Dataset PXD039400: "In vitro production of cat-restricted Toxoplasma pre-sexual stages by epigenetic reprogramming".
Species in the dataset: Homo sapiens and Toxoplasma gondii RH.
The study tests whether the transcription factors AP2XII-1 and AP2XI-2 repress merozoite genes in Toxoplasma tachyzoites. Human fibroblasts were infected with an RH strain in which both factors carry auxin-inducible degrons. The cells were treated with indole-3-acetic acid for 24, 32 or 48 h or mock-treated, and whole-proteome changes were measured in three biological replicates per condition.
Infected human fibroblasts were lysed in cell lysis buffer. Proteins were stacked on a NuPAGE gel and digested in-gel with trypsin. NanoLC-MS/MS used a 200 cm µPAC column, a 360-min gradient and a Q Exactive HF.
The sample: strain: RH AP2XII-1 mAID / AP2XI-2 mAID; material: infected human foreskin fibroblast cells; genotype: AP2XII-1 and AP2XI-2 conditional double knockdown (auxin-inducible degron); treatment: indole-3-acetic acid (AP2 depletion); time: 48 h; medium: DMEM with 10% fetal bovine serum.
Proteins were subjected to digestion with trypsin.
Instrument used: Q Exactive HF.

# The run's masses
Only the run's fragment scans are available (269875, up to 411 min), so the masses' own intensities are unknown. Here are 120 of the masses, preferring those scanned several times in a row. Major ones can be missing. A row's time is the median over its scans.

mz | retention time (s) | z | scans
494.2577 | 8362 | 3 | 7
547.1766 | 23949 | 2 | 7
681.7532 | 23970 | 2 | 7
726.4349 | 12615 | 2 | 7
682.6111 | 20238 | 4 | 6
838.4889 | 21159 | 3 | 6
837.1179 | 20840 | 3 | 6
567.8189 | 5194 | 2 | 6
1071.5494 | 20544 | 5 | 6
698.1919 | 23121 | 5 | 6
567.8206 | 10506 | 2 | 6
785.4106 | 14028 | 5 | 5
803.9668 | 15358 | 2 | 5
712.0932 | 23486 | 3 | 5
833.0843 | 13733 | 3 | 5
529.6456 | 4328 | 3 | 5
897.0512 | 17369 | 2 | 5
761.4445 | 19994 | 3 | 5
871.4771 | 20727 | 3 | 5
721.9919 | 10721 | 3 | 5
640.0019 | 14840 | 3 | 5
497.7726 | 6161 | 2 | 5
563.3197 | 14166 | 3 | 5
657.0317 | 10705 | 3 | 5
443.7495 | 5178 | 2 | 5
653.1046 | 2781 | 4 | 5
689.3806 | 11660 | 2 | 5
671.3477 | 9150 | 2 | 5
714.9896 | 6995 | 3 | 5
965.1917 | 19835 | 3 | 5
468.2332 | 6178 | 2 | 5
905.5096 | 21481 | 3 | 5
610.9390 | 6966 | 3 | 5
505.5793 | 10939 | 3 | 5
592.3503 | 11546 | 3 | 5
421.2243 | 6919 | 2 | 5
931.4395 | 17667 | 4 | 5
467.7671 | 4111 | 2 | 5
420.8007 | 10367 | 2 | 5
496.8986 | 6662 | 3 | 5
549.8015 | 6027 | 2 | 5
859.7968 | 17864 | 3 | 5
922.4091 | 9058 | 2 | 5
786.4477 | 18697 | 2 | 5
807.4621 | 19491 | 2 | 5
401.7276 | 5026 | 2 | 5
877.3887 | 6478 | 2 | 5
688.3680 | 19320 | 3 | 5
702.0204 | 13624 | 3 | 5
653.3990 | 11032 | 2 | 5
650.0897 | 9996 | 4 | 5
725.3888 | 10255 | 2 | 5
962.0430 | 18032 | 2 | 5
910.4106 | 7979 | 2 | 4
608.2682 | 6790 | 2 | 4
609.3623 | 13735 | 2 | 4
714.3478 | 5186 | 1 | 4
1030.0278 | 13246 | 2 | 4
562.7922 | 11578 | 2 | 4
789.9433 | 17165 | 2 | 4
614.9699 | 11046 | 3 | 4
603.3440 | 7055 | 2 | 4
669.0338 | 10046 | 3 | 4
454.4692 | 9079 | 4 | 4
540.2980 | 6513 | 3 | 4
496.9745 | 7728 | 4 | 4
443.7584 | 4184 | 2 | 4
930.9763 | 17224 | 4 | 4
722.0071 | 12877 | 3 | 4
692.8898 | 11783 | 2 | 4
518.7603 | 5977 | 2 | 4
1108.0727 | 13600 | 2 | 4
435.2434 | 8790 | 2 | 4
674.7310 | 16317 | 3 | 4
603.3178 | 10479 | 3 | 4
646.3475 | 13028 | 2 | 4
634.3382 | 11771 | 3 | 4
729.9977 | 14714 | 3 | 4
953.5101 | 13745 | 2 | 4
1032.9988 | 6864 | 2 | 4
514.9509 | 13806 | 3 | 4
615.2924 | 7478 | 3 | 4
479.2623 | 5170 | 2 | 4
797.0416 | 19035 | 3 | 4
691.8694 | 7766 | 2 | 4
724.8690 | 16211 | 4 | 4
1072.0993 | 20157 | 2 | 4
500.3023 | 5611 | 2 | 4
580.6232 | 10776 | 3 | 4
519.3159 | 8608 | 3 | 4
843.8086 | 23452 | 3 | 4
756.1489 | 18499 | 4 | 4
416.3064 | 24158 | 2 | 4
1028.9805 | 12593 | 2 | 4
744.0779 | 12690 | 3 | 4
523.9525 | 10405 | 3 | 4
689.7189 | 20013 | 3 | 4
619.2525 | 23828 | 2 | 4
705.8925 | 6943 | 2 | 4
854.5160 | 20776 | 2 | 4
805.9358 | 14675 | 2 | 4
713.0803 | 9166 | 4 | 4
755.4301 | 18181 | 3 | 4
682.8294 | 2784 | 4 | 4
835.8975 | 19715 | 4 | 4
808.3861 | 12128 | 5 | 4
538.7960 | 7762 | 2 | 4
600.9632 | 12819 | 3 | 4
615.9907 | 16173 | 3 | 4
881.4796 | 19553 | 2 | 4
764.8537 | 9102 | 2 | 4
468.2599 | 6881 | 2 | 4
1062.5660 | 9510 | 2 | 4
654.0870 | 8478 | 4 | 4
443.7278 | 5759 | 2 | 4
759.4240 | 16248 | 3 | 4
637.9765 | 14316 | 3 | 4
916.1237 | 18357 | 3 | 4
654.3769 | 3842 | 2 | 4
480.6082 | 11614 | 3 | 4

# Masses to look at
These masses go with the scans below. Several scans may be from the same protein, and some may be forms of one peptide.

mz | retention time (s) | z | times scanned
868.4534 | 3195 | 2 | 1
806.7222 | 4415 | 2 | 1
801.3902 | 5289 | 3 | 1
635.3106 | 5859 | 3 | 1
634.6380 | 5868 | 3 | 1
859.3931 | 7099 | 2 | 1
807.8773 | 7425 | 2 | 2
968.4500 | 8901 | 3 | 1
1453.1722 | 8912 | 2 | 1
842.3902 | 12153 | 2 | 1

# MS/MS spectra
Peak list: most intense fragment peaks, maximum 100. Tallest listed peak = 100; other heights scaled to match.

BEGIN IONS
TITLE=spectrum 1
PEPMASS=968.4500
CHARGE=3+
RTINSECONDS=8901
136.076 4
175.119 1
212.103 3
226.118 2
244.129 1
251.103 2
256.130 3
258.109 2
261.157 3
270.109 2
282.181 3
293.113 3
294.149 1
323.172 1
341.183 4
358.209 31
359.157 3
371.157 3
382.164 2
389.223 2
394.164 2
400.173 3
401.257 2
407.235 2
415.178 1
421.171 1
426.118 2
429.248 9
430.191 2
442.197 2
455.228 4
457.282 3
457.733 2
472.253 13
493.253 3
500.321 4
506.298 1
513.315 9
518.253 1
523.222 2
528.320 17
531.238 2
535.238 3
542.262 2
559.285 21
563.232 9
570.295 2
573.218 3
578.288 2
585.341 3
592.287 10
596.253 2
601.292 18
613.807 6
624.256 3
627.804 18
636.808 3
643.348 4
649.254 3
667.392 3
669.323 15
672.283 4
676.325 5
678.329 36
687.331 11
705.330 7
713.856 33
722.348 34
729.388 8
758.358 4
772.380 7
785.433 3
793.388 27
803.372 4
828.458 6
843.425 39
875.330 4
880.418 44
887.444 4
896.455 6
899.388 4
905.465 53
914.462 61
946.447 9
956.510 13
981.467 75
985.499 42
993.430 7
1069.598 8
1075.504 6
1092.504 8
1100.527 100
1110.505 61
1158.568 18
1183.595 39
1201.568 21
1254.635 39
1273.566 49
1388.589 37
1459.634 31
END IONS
Ranking:
#1 APLFVGEEAADTATAADYETSAYSNPNK (very strong, 98%)
Fragment annotation: 261.16 is y2+ | 358.21 is y3+ | 472.25 is y4+ | 559.29 is y5+ | 722.35 is y6+ | 793.39 is y7+ | 880.42 is y8+ | 981.47 is y9+ | 1110.51 is y10+ | 1273.57 is y11+ | 1388.59 is y12+ | 1459.63 is y13+ | 282.18 is b3+ | 429.25 is b4+ | 528.32 is b5+ | 585.34 is b6+ | 843.43 is b8+ | 914.46 is b9+ | 985.50 is b10+ | 1100.53 is b11+ | 1201.57 is b12+ | 244.13 is y2-NH3+ | 341.18 is y3-NH3+ | 455.23 is y4-NH3+ | 542.26 is y5-NH3+ | 1092.50 is y10-H2O+ | 896.46 is b9-H2O+ | 401.26 is a4+ | 500.32 is a5+ | 212.10 is internal NP | 251.10 is internal YS | 258.11 is internal AAD | 293.11 is internal YE | 359.16 is internal AADT | 394.16 is internal YET | 421.17 is internal AADY | 457.28 is internal PLFV | 643.35 is internal PLFVGE | 136.08 is Imm-Y

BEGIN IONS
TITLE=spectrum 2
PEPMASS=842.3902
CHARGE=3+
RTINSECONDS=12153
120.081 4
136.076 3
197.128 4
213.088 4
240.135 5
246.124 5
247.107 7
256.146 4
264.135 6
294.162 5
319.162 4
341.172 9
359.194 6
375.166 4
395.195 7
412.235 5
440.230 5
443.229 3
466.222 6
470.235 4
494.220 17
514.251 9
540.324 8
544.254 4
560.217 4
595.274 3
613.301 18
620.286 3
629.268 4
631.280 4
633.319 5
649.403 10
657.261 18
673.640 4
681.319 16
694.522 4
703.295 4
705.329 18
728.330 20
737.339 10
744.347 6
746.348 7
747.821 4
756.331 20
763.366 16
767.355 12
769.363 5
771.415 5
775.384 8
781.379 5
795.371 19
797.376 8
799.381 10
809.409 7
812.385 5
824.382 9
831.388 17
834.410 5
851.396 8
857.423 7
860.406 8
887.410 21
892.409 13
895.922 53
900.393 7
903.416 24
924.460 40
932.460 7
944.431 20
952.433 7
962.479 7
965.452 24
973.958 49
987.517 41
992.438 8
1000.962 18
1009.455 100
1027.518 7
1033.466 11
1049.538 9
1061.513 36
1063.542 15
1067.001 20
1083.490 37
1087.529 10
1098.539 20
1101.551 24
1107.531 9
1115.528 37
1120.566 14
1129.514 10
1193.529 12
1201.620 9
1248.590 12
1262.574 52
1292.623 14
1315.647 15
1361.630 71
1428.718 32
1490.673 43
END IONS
Ranking:
#1 GSITFPDGSHYVGSFDKDFFDGK isolated at M+2 (strong, 90%)
Fragment annotation: 319.16 is y3+ | 613.30 is y5+ | 728.33 is y6+ | 1262.57 is y11+ | 1361.63 is y12+ | 681.32 is y12++ | 831.39 is y14++ | 903.42 is y16++ | 1009.46 is y18++ | 359.19 is b4+ | 240.14 is b3-H2O+ | 657.26 is internal PDGSHY | 120.08 is Imm-F | 136.08 is Imm-Y

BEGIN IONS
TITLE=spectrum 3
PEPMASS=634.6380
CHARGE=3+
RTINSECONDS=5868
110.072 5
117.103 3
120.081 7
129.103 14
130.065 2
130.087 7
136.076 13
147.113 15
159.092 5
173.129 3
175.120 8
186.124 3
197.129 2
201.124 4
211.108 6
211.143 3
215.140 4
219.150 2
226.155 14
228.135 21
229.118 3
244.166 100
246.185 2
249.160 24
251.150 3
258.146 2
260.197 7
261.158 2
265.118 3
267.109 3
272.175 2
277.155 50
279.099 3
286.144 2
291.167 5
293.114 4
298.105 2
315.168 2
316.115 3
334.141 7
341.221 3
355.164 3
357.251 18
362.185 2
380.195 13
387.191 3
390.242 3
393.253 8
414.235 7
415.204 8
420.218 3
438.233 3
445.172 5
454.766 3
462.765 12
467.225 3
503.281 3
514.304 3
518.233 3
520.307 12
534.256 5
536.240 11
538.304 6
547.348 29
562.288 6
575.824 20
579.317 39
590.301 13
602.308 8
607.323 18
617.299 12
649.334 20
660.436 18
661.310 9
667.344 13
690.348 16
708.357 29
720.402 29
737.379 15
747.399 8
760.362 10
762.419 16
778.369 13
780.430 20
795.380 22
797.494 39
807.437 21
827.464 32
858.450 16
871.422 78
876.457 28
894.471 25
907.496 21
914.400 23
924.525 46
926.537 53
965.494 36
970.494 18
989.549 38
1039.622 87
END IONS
Ranking:
#1 GKETWGDGTVYEGEFVK (very strong, 99%)
Fragment annotation: 147.11 is y1+ | 246.19 is y2+ | 393.25 is y3+ | 197.13 is y3++ | 579.32 is y5+ | 708.36 is y6+ | 871.42 is y7+ | 970.49 is y8+ | 186.12 is b2+ | 315.17 is b3+ | 129.10 is y1-H2O+ | 130.09 is y1-NH3+ | 562.29 is y5-NH3+ | 690.35 is y6-H2O+ | 914.40 is b9-H2O+ | 120.08 is Imm-F | 136.08 is Imm-Y | 159.09 is Imm-W
Likely also present: VQIEHISSLIK, charge 2, m/z 633.88; its peaks: 228.14 is b2+ | 260.20 is y2+ | 341.22 is b3+ | 547.35 is y5+ | 607.32 is b5+ | 660.44 is y6+ | 720.40 is b6+ | 797.49 is y7+ | 807.44 is b7+ | 894.47 is b8+ | 926.54 is y8+ | 1039.62 is y9+

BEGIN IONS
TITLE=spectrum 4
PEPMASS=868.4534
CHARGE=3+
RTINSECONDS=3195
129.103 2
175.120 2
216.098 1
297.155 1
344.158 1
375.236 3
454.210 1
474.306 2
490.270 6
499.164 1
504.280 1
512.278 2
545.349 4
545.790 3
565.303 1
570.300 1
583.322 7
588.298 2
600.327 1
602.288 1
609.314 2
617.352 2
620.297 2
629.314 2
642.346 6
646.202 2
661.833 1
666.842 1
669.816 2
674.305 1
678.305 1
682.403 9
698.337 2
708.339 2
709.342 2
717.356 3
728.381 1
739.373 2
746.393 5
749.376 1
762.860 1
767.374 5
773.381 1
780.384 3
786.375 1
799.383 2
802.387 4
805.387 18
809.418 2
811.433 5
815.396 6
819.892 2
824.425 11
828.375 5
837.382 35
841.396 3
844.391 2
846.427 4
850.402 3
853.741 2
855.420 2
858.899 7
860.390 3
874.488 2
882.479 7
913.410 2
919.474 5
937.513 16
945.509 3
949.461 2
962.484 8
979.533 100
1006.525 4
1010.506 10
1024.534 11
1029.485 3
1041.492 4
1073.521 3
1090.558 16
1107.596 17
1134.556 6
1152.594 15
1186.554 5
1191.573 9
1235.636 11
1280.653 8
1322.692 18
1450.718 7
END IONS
Ranking:
#1 KPAQSAPSGLSQQSQQPAEHAVSLR isolated at M+1 (very strong, 99%)
Fragment annotation: 175.12 is y1+ | 375.24 is y3+ | 474.31 is y4+ | 545.35 is y5+ | 682.40 is y6+ | 811.43 is y7+ | 882.48 is y8+ | 979.53 is y9+ | 490.27 is y9++ | 1107.60 is y10+ | 1235.64 is y11+ | 1322.69 is y12+ | 661.83 is y12++ | 1450.72 is y13+ | 1010.51 is y19++ | 512.28 is b5+ | 583.32 is b6+ | 824.43 is b9+ | 937.51 is b10+ | 1024.53 is b11+ | 1152.59 is b12+ | 1280.65 is b13+ | 1029.49 is b20++ | 1090.56 is y10-NH3+ | 545.79 is y10-NH3++ | 609.31 is y11-H2O++ | 717.36 is y13-NH3++ | 565.30 is b6-H2O+ | 1006.53 is b11-H2O+ | 739.37 is b15-H2O++ | 216.10 is internal QS | 297.16 is internal PAQ | 344.16 is internal SQQ

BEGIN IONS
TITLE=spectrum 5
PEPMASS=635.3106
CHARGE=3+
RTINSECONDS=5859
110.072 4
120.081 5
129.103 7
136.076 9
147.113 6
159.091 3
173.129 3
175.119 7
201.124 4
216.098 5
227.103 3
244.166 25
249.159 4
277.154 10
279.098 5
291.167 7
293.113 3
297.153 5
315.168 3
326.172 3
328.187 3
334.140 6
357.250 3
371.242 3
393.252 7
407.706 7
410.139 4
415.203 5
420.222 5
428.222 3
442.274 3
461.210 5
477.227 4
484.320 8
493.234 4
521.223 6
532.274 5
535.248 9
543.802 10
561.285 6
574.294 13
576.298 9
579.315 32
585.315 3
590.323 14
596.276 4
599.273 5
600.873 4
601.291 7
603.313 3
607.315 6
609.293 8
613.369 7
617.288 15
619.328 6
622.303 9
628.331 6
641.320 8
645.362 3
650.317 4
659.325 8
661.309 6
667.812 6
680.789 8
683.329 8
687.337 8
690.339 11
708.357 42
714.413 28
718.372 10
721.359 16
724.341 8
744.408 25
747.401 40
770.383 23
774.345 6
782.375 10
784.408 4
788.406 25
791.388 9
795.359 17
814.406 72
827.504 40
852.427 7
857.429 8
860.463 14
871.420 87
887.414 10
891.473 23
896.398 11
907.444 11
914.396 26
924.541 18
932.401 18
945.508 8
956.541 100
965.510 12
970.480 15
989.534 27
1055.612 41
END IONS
Ranking:
#1 GKETWGDGTVYEGEFVK isolated at M+2 (very strong, 99%)
Fragment annotation: 147.11 is y1+ | 393.25 is y3+ | 579.32 is y5+ | 708.36 is y6+ | 871.42 is y7+ | 970.48 is y8+ | 622.30 is y11++ | 315.17 is b3+ | 659.33 is b6+ | 774.35 is b7+ | 932.40 is b9+ | 129.10 is y1-H2O+ | 690.34 is y6-H2O+ | 297.15 is b3-H2O+ | 914.40 is b9-H2O+ | 334.14 is internal GEF | 493.23 is internal TVYE | 120.08 is Imm-F | 136.08 is Imm-Y | 159.09 is Imm-W

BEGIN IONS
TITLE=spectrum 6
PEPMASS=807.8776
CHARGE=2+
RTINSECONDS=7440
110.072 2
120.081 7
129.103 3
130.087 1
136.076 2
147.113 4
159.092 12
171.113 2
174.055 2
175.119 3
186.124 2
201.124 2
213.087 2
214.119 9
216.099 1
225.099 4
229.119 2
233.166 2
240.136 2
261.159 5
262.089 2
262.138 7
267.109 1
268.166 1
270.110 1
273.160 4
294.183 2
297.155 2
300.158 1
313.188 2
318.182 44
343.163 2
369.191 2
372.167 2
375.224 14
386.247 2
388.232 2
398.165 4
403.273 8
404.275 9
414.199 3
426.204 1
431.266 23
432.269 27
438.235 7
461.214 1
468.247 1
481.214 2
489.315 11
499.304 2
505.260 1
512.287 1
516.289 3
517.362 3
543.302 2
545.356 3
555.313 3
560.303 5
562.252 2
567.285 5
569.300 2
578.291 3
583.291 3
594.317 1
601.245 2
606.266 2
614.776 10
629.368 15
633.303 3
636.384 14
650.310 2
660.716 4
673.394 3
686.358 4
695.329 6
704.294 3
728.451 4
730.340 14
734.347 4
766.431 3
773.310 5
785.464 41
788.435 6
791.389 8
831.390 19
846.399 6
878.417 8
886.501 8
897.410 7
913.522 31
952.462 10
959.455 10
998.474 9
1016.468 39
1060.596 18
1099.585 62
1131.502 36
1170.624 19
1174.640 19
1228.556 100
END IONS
Ranking:
#1 LSWPDGQTYEGSFK (very strong, 99%)
Fragment annotation: 147.11 is y1+ | 294.18 is y2+ | 438.24 is y4+ | 567.29 is y5+ | 730.34 is y6+ | 831.39 is y7+ | 959.46 is y8+ | 1016.47 is y9+ | 1131.50 is y10+ | 1228.56 is y11+ | 614.78 is y11++ | 201.12 is b2+ | 129.10 is y1-H2O+ | 130.09 is y1-NH3+ | 998.47 is y9-H2O+ | 606.27 is y11-NH3++ | 369.19 is b3-H2O+ | 270.11 is internal PDG | 120.08 is Imm-F | 136.08 is Imm-Y | 159.09 is Imm-W

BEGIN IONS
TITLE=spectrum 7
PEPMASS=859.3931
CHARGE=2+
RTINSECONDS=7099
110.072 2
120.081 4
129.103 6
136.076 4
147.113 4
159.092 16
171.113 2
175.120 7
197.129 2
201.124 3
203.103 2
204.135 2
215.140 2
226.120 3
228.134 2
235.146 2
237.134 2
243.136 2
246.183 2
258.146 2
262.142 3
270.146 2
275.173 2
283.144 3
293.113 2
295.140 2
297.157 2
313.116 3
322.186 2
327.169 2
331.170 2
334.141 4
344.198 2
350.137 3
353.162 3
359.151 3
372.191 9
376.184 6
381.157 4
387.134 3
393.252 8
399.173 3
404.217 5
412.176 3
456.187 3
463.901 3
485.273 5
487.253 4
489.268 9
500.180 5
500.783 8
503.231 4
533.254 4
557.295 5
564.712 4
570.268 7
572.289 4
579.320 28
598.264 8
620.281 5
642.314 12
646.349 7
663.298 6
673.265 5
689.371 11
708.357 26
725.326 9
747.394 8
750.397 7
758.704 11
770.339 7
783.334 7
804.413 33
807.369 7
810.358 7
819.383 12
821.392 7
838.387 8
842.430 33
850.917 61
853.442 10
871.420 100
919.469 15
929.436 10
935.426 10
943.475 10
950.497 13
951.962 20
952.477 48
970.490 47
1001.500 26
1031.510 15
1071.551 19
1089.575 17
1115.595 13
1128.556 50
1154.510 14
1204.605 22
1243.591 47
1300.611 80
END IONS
Ranking:
#1 ETWGDGTVYEGEFVK isolated at M+1 (very strong, 99%)
Fragment annotation: 147.11 is y1+ | 246.18 is y2+ | 393.25 is y3+ | 579.32 is y5+ | 708.36 is y6+ | 871.42 is y7+ | 970.49 is y8+ | 1071.55 is y9+ | 1128.56 is y10+ | 1243.59 is y11+ | 1300.61 is y12+ | 129.10 is y1-H2O+ | 952.48 is y8-H2O+ | 399.17 is b3-H2O+ | 456.19 is b4-H2O+ | 203.10 is a2+ | 201.12 is internal TV | 258.15 is internal GTV | 293.11 is internal YE | 334.14 is internal GEF | 350.14 is internal YEG | 120.08 is Imm-F | 136.08 is Imm-Y | 159.09 is Imm-W

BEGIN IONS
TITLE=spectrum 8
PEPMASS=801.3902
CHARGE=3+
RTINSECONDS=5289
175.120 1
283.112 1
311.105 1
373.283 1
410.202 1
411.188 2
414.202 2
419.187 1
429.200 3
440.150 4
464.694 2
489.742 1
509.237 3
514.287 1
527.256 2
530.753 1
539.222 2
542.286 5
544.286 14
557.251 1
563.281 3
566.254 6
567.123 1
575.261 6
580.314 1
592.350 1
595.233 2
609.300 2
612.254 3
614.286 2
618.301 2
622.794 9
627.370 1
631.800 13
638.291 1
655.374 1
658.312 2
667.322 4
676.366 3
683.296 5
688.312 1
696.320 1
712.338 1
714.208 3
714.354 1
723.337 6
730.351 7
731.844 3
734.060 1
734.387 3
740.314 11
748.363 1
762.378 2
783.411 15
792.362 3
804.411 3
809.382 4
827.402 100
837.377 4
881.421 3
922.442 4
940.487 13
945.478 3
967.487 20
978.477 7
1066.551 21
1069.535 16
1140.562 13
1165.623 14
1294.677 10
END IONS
Ranking:
#1 QGHSMAAGPPTNLAEIPGEPAGSGR (very strong, 99%)
Fragment annotation: 175.12 is y1+ | 544.29 is y6+ | 730.35 is y8+ | 827.40 is y9+ | 414.20 is y9++ | 940.49 is y10+ | 1069.54 is y11+ | 1140.56 is y12+ | 783.41 is y16++ | 612.25 is b6+ | 683.30 is b7+ | 740.31 is b8+ | 837.38 is b9+ | 419.19 is b9++ | 575.26 is b12++ | 631.80 is b13++ | 667.32 is b14++ | 731.84 is b15++ | 978.48 is b20++ | 527.26 is y6-NH3+ | 712.34 is y8-H2O+ | 809.38 is y9-H2O+ | 595.23 is b6-NH3+ | 509.24 is b11-H2O++ | 566.25 is b12-H2O++ | 622.79 is b13-H2O++ | 658.31 is b14-H2O++ | 723.34 is b15-NH3++ | 410.20 is internal PPTN

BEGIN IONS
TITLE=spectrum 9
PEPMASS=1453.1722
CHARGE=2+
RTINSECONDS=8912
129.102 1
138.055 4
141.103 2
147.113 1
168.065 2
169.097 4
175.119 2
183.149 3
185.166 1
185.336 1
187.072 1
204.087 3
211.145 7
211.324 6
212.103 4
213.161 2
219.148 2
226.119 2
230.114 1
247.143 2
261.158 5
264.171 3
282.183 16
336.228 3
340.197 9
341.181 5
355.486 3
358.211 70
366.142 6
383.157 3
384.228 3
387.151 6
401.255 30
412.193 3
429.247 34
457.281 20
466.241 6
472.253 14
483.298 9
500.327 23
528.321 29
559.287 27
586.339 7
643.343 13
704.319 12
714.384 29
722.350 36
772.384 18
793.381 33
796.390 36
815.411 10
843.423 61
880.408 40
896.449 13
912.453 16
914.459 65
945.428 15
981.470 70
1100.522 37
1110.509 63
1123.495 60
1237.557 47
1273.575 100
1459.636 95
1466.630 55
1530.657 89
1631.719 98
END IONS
Ranking:
#1 APLFVGEEAADTATAADYETSAYSNPNK isolated at M+2 (very strong, 99%)
Fragment annotation: 147.11 is y1+ | 261.16 is y2+ | 358.21 is y3+ | 472.25 is y4+ | 559.29 is y5+ | 722.35 is y6+ | 793.38 is y7+ | 880.41 is y8+ | 981.47 is y9+ | 1110.51 is y10+ | 1273.58 is y11+ | 1459.64 is y13+ | 1530.66 is y14+ | 1631.72 is y15+ | 169.10 is b2+ | 282.18 is b3+ | 429.25 is b4+ | 528.32 is b5+ | 714.38 is b7+ | 843.42 is b8+ | 914.46 is b9+ | 1100.52 is b11+ | 129.10 is y1-H2O+ | 340.20 is y3-H2O+ | 341.18 is y3-NH3+ | 264.17 is b3-H2O+ | 896.45 is b9-H2O+ | 141.10 is a2+ | 401.26 is a4+ | 500.33 is a5+ | 183.15 is internal PL-CO | 187.07 is internal GE | 211.15 is internal PL | 212.10 is internal NP | 219.15 is internal FV-CO | 247.14 is internal FV | 387.15 is internal GEEA | 457.28 is internal PLFV | 643.34 is internal PLFVGE

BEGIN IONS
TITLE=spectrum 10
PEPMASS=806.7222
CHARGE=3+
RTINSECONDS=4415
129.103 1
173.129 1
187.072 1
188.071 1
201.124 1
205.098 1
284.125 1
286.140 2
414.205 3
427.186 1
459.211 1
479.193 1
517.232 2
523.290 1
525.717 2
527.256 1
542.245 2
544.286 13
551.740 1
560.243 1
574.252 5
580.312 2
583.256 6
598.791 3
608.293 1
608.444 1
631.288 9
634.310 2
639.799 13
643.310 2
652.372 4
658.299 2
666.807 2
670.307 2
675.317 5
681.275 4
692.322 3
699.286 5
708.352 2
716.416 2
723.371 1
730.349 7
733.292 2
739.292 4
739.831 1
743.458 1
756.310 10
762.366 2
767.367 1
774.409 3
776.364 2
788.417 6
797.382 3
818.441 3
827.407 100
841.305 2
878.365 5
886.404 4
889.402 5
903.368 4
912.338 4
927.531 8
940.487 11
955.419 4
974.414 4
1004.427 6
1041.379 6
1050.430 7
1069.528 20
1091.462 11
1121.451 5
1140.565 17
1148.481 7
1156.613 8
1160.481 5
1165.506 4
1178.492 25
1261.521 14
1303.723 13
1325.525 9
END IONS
Compared with scan 8, the neutral mass is about 16.00 Da heavier. The peaks in common include scan 8's y6+, y8+, y9+, y9++, y10+, y11+ and y12+. Moved by the same mass, divided by the ion's charge: that scan's b7+ to 699.29, b8+ to 756.31, b9++ to 427.19, b12++ to 583.26, b13++ to 639.80.
Ranking:
#1 QGHSM[+15.9949]AAGPPTNLAEIPGEPAGSGR (strong, 90%)
Fragment annotation: 544.29 is y6+ | 730.35 is y8+ | 827.41 is y9+ | 414.21 is y9++ | 940.49 is y10+ | 1069.53 is y11+ | 1140.57 is y12+ | 699.29 is b7+ | 756.31 is b8+ | 427.19 is b9++ | 1165.51 is b12+ | 583.26 is b12++ | 639.80 is b13++ | 675.32 is b14++ | 527.26 is y6-NH3+ | 681.28 is b7-H2O+ | 517.23 is b11-H2O++ | 1148.48 is b12-NH3+ | 574.25 is b12-H2O++ | 631.29 is b13-NH3++ | 666.81 is b14-NH3++ | 187.07 is internal GE | 284.13 is internal PGE | 523.29 is internal PPTNL

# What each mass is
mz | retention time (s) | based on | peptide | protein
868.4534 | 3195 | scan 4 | KPAQSAPSGLSQQSQQPAEHAVSLR isolated at M+1 | MORN repeat-containing protein (B6K916)
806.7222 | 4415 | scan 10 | QGHSM[+15.9949]AAGPPTNLAEIPGEPAGSGR | MORN repeat-containing protein (B6K916)
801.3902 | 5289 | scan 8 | QGHSMAAGPPTNLAEIPGEPAGSGR | MORN repeat-containing protein (B6K916)
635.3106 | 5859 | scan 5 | GKETWGDGTVYEGEFVK isolated at M+2 | MORN repeat-containing protein (B6K916)
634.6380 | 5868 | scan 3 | GKETWGDGTVYEGEFVK | MORN repeat-containing protein (B6K916)
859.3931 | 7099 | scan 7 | ETWGDGTVYEGEFVK isolated at M+1 | MORN repeat-containing protein (B6K916)
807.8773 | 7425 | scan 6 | LSWPDGQTYEGSFK | MORN repeat-containing protein (B6K916)
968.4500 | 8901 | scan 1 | APLFVGEEAADTATAADYETSAYSNPNK | MORN repeat-containing protein (B6K916)
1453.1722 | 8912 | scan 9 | APLFVGEEAADTATAADYETSAYSNPNK isolated at M+2 | MORN repeat-containing protein (B6K916)
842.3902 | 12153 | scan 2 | GSITFPDGSHYVGSFDKDFFDGK isolated at M+2 | MORN repeat-containing protein (B6K916)

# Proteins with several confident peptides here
- Scans 1, 2, 3, 4, 5, 6, 7, 8, 9 and 10: 7 peptides of MORN repeat-containing protein (BN1205_097320, B6K916, Toxoplasma gondii). These scans cover residues 14-38, 102-126, 155-168, 222-238, 245-267 and 367-394 of its 429 residues.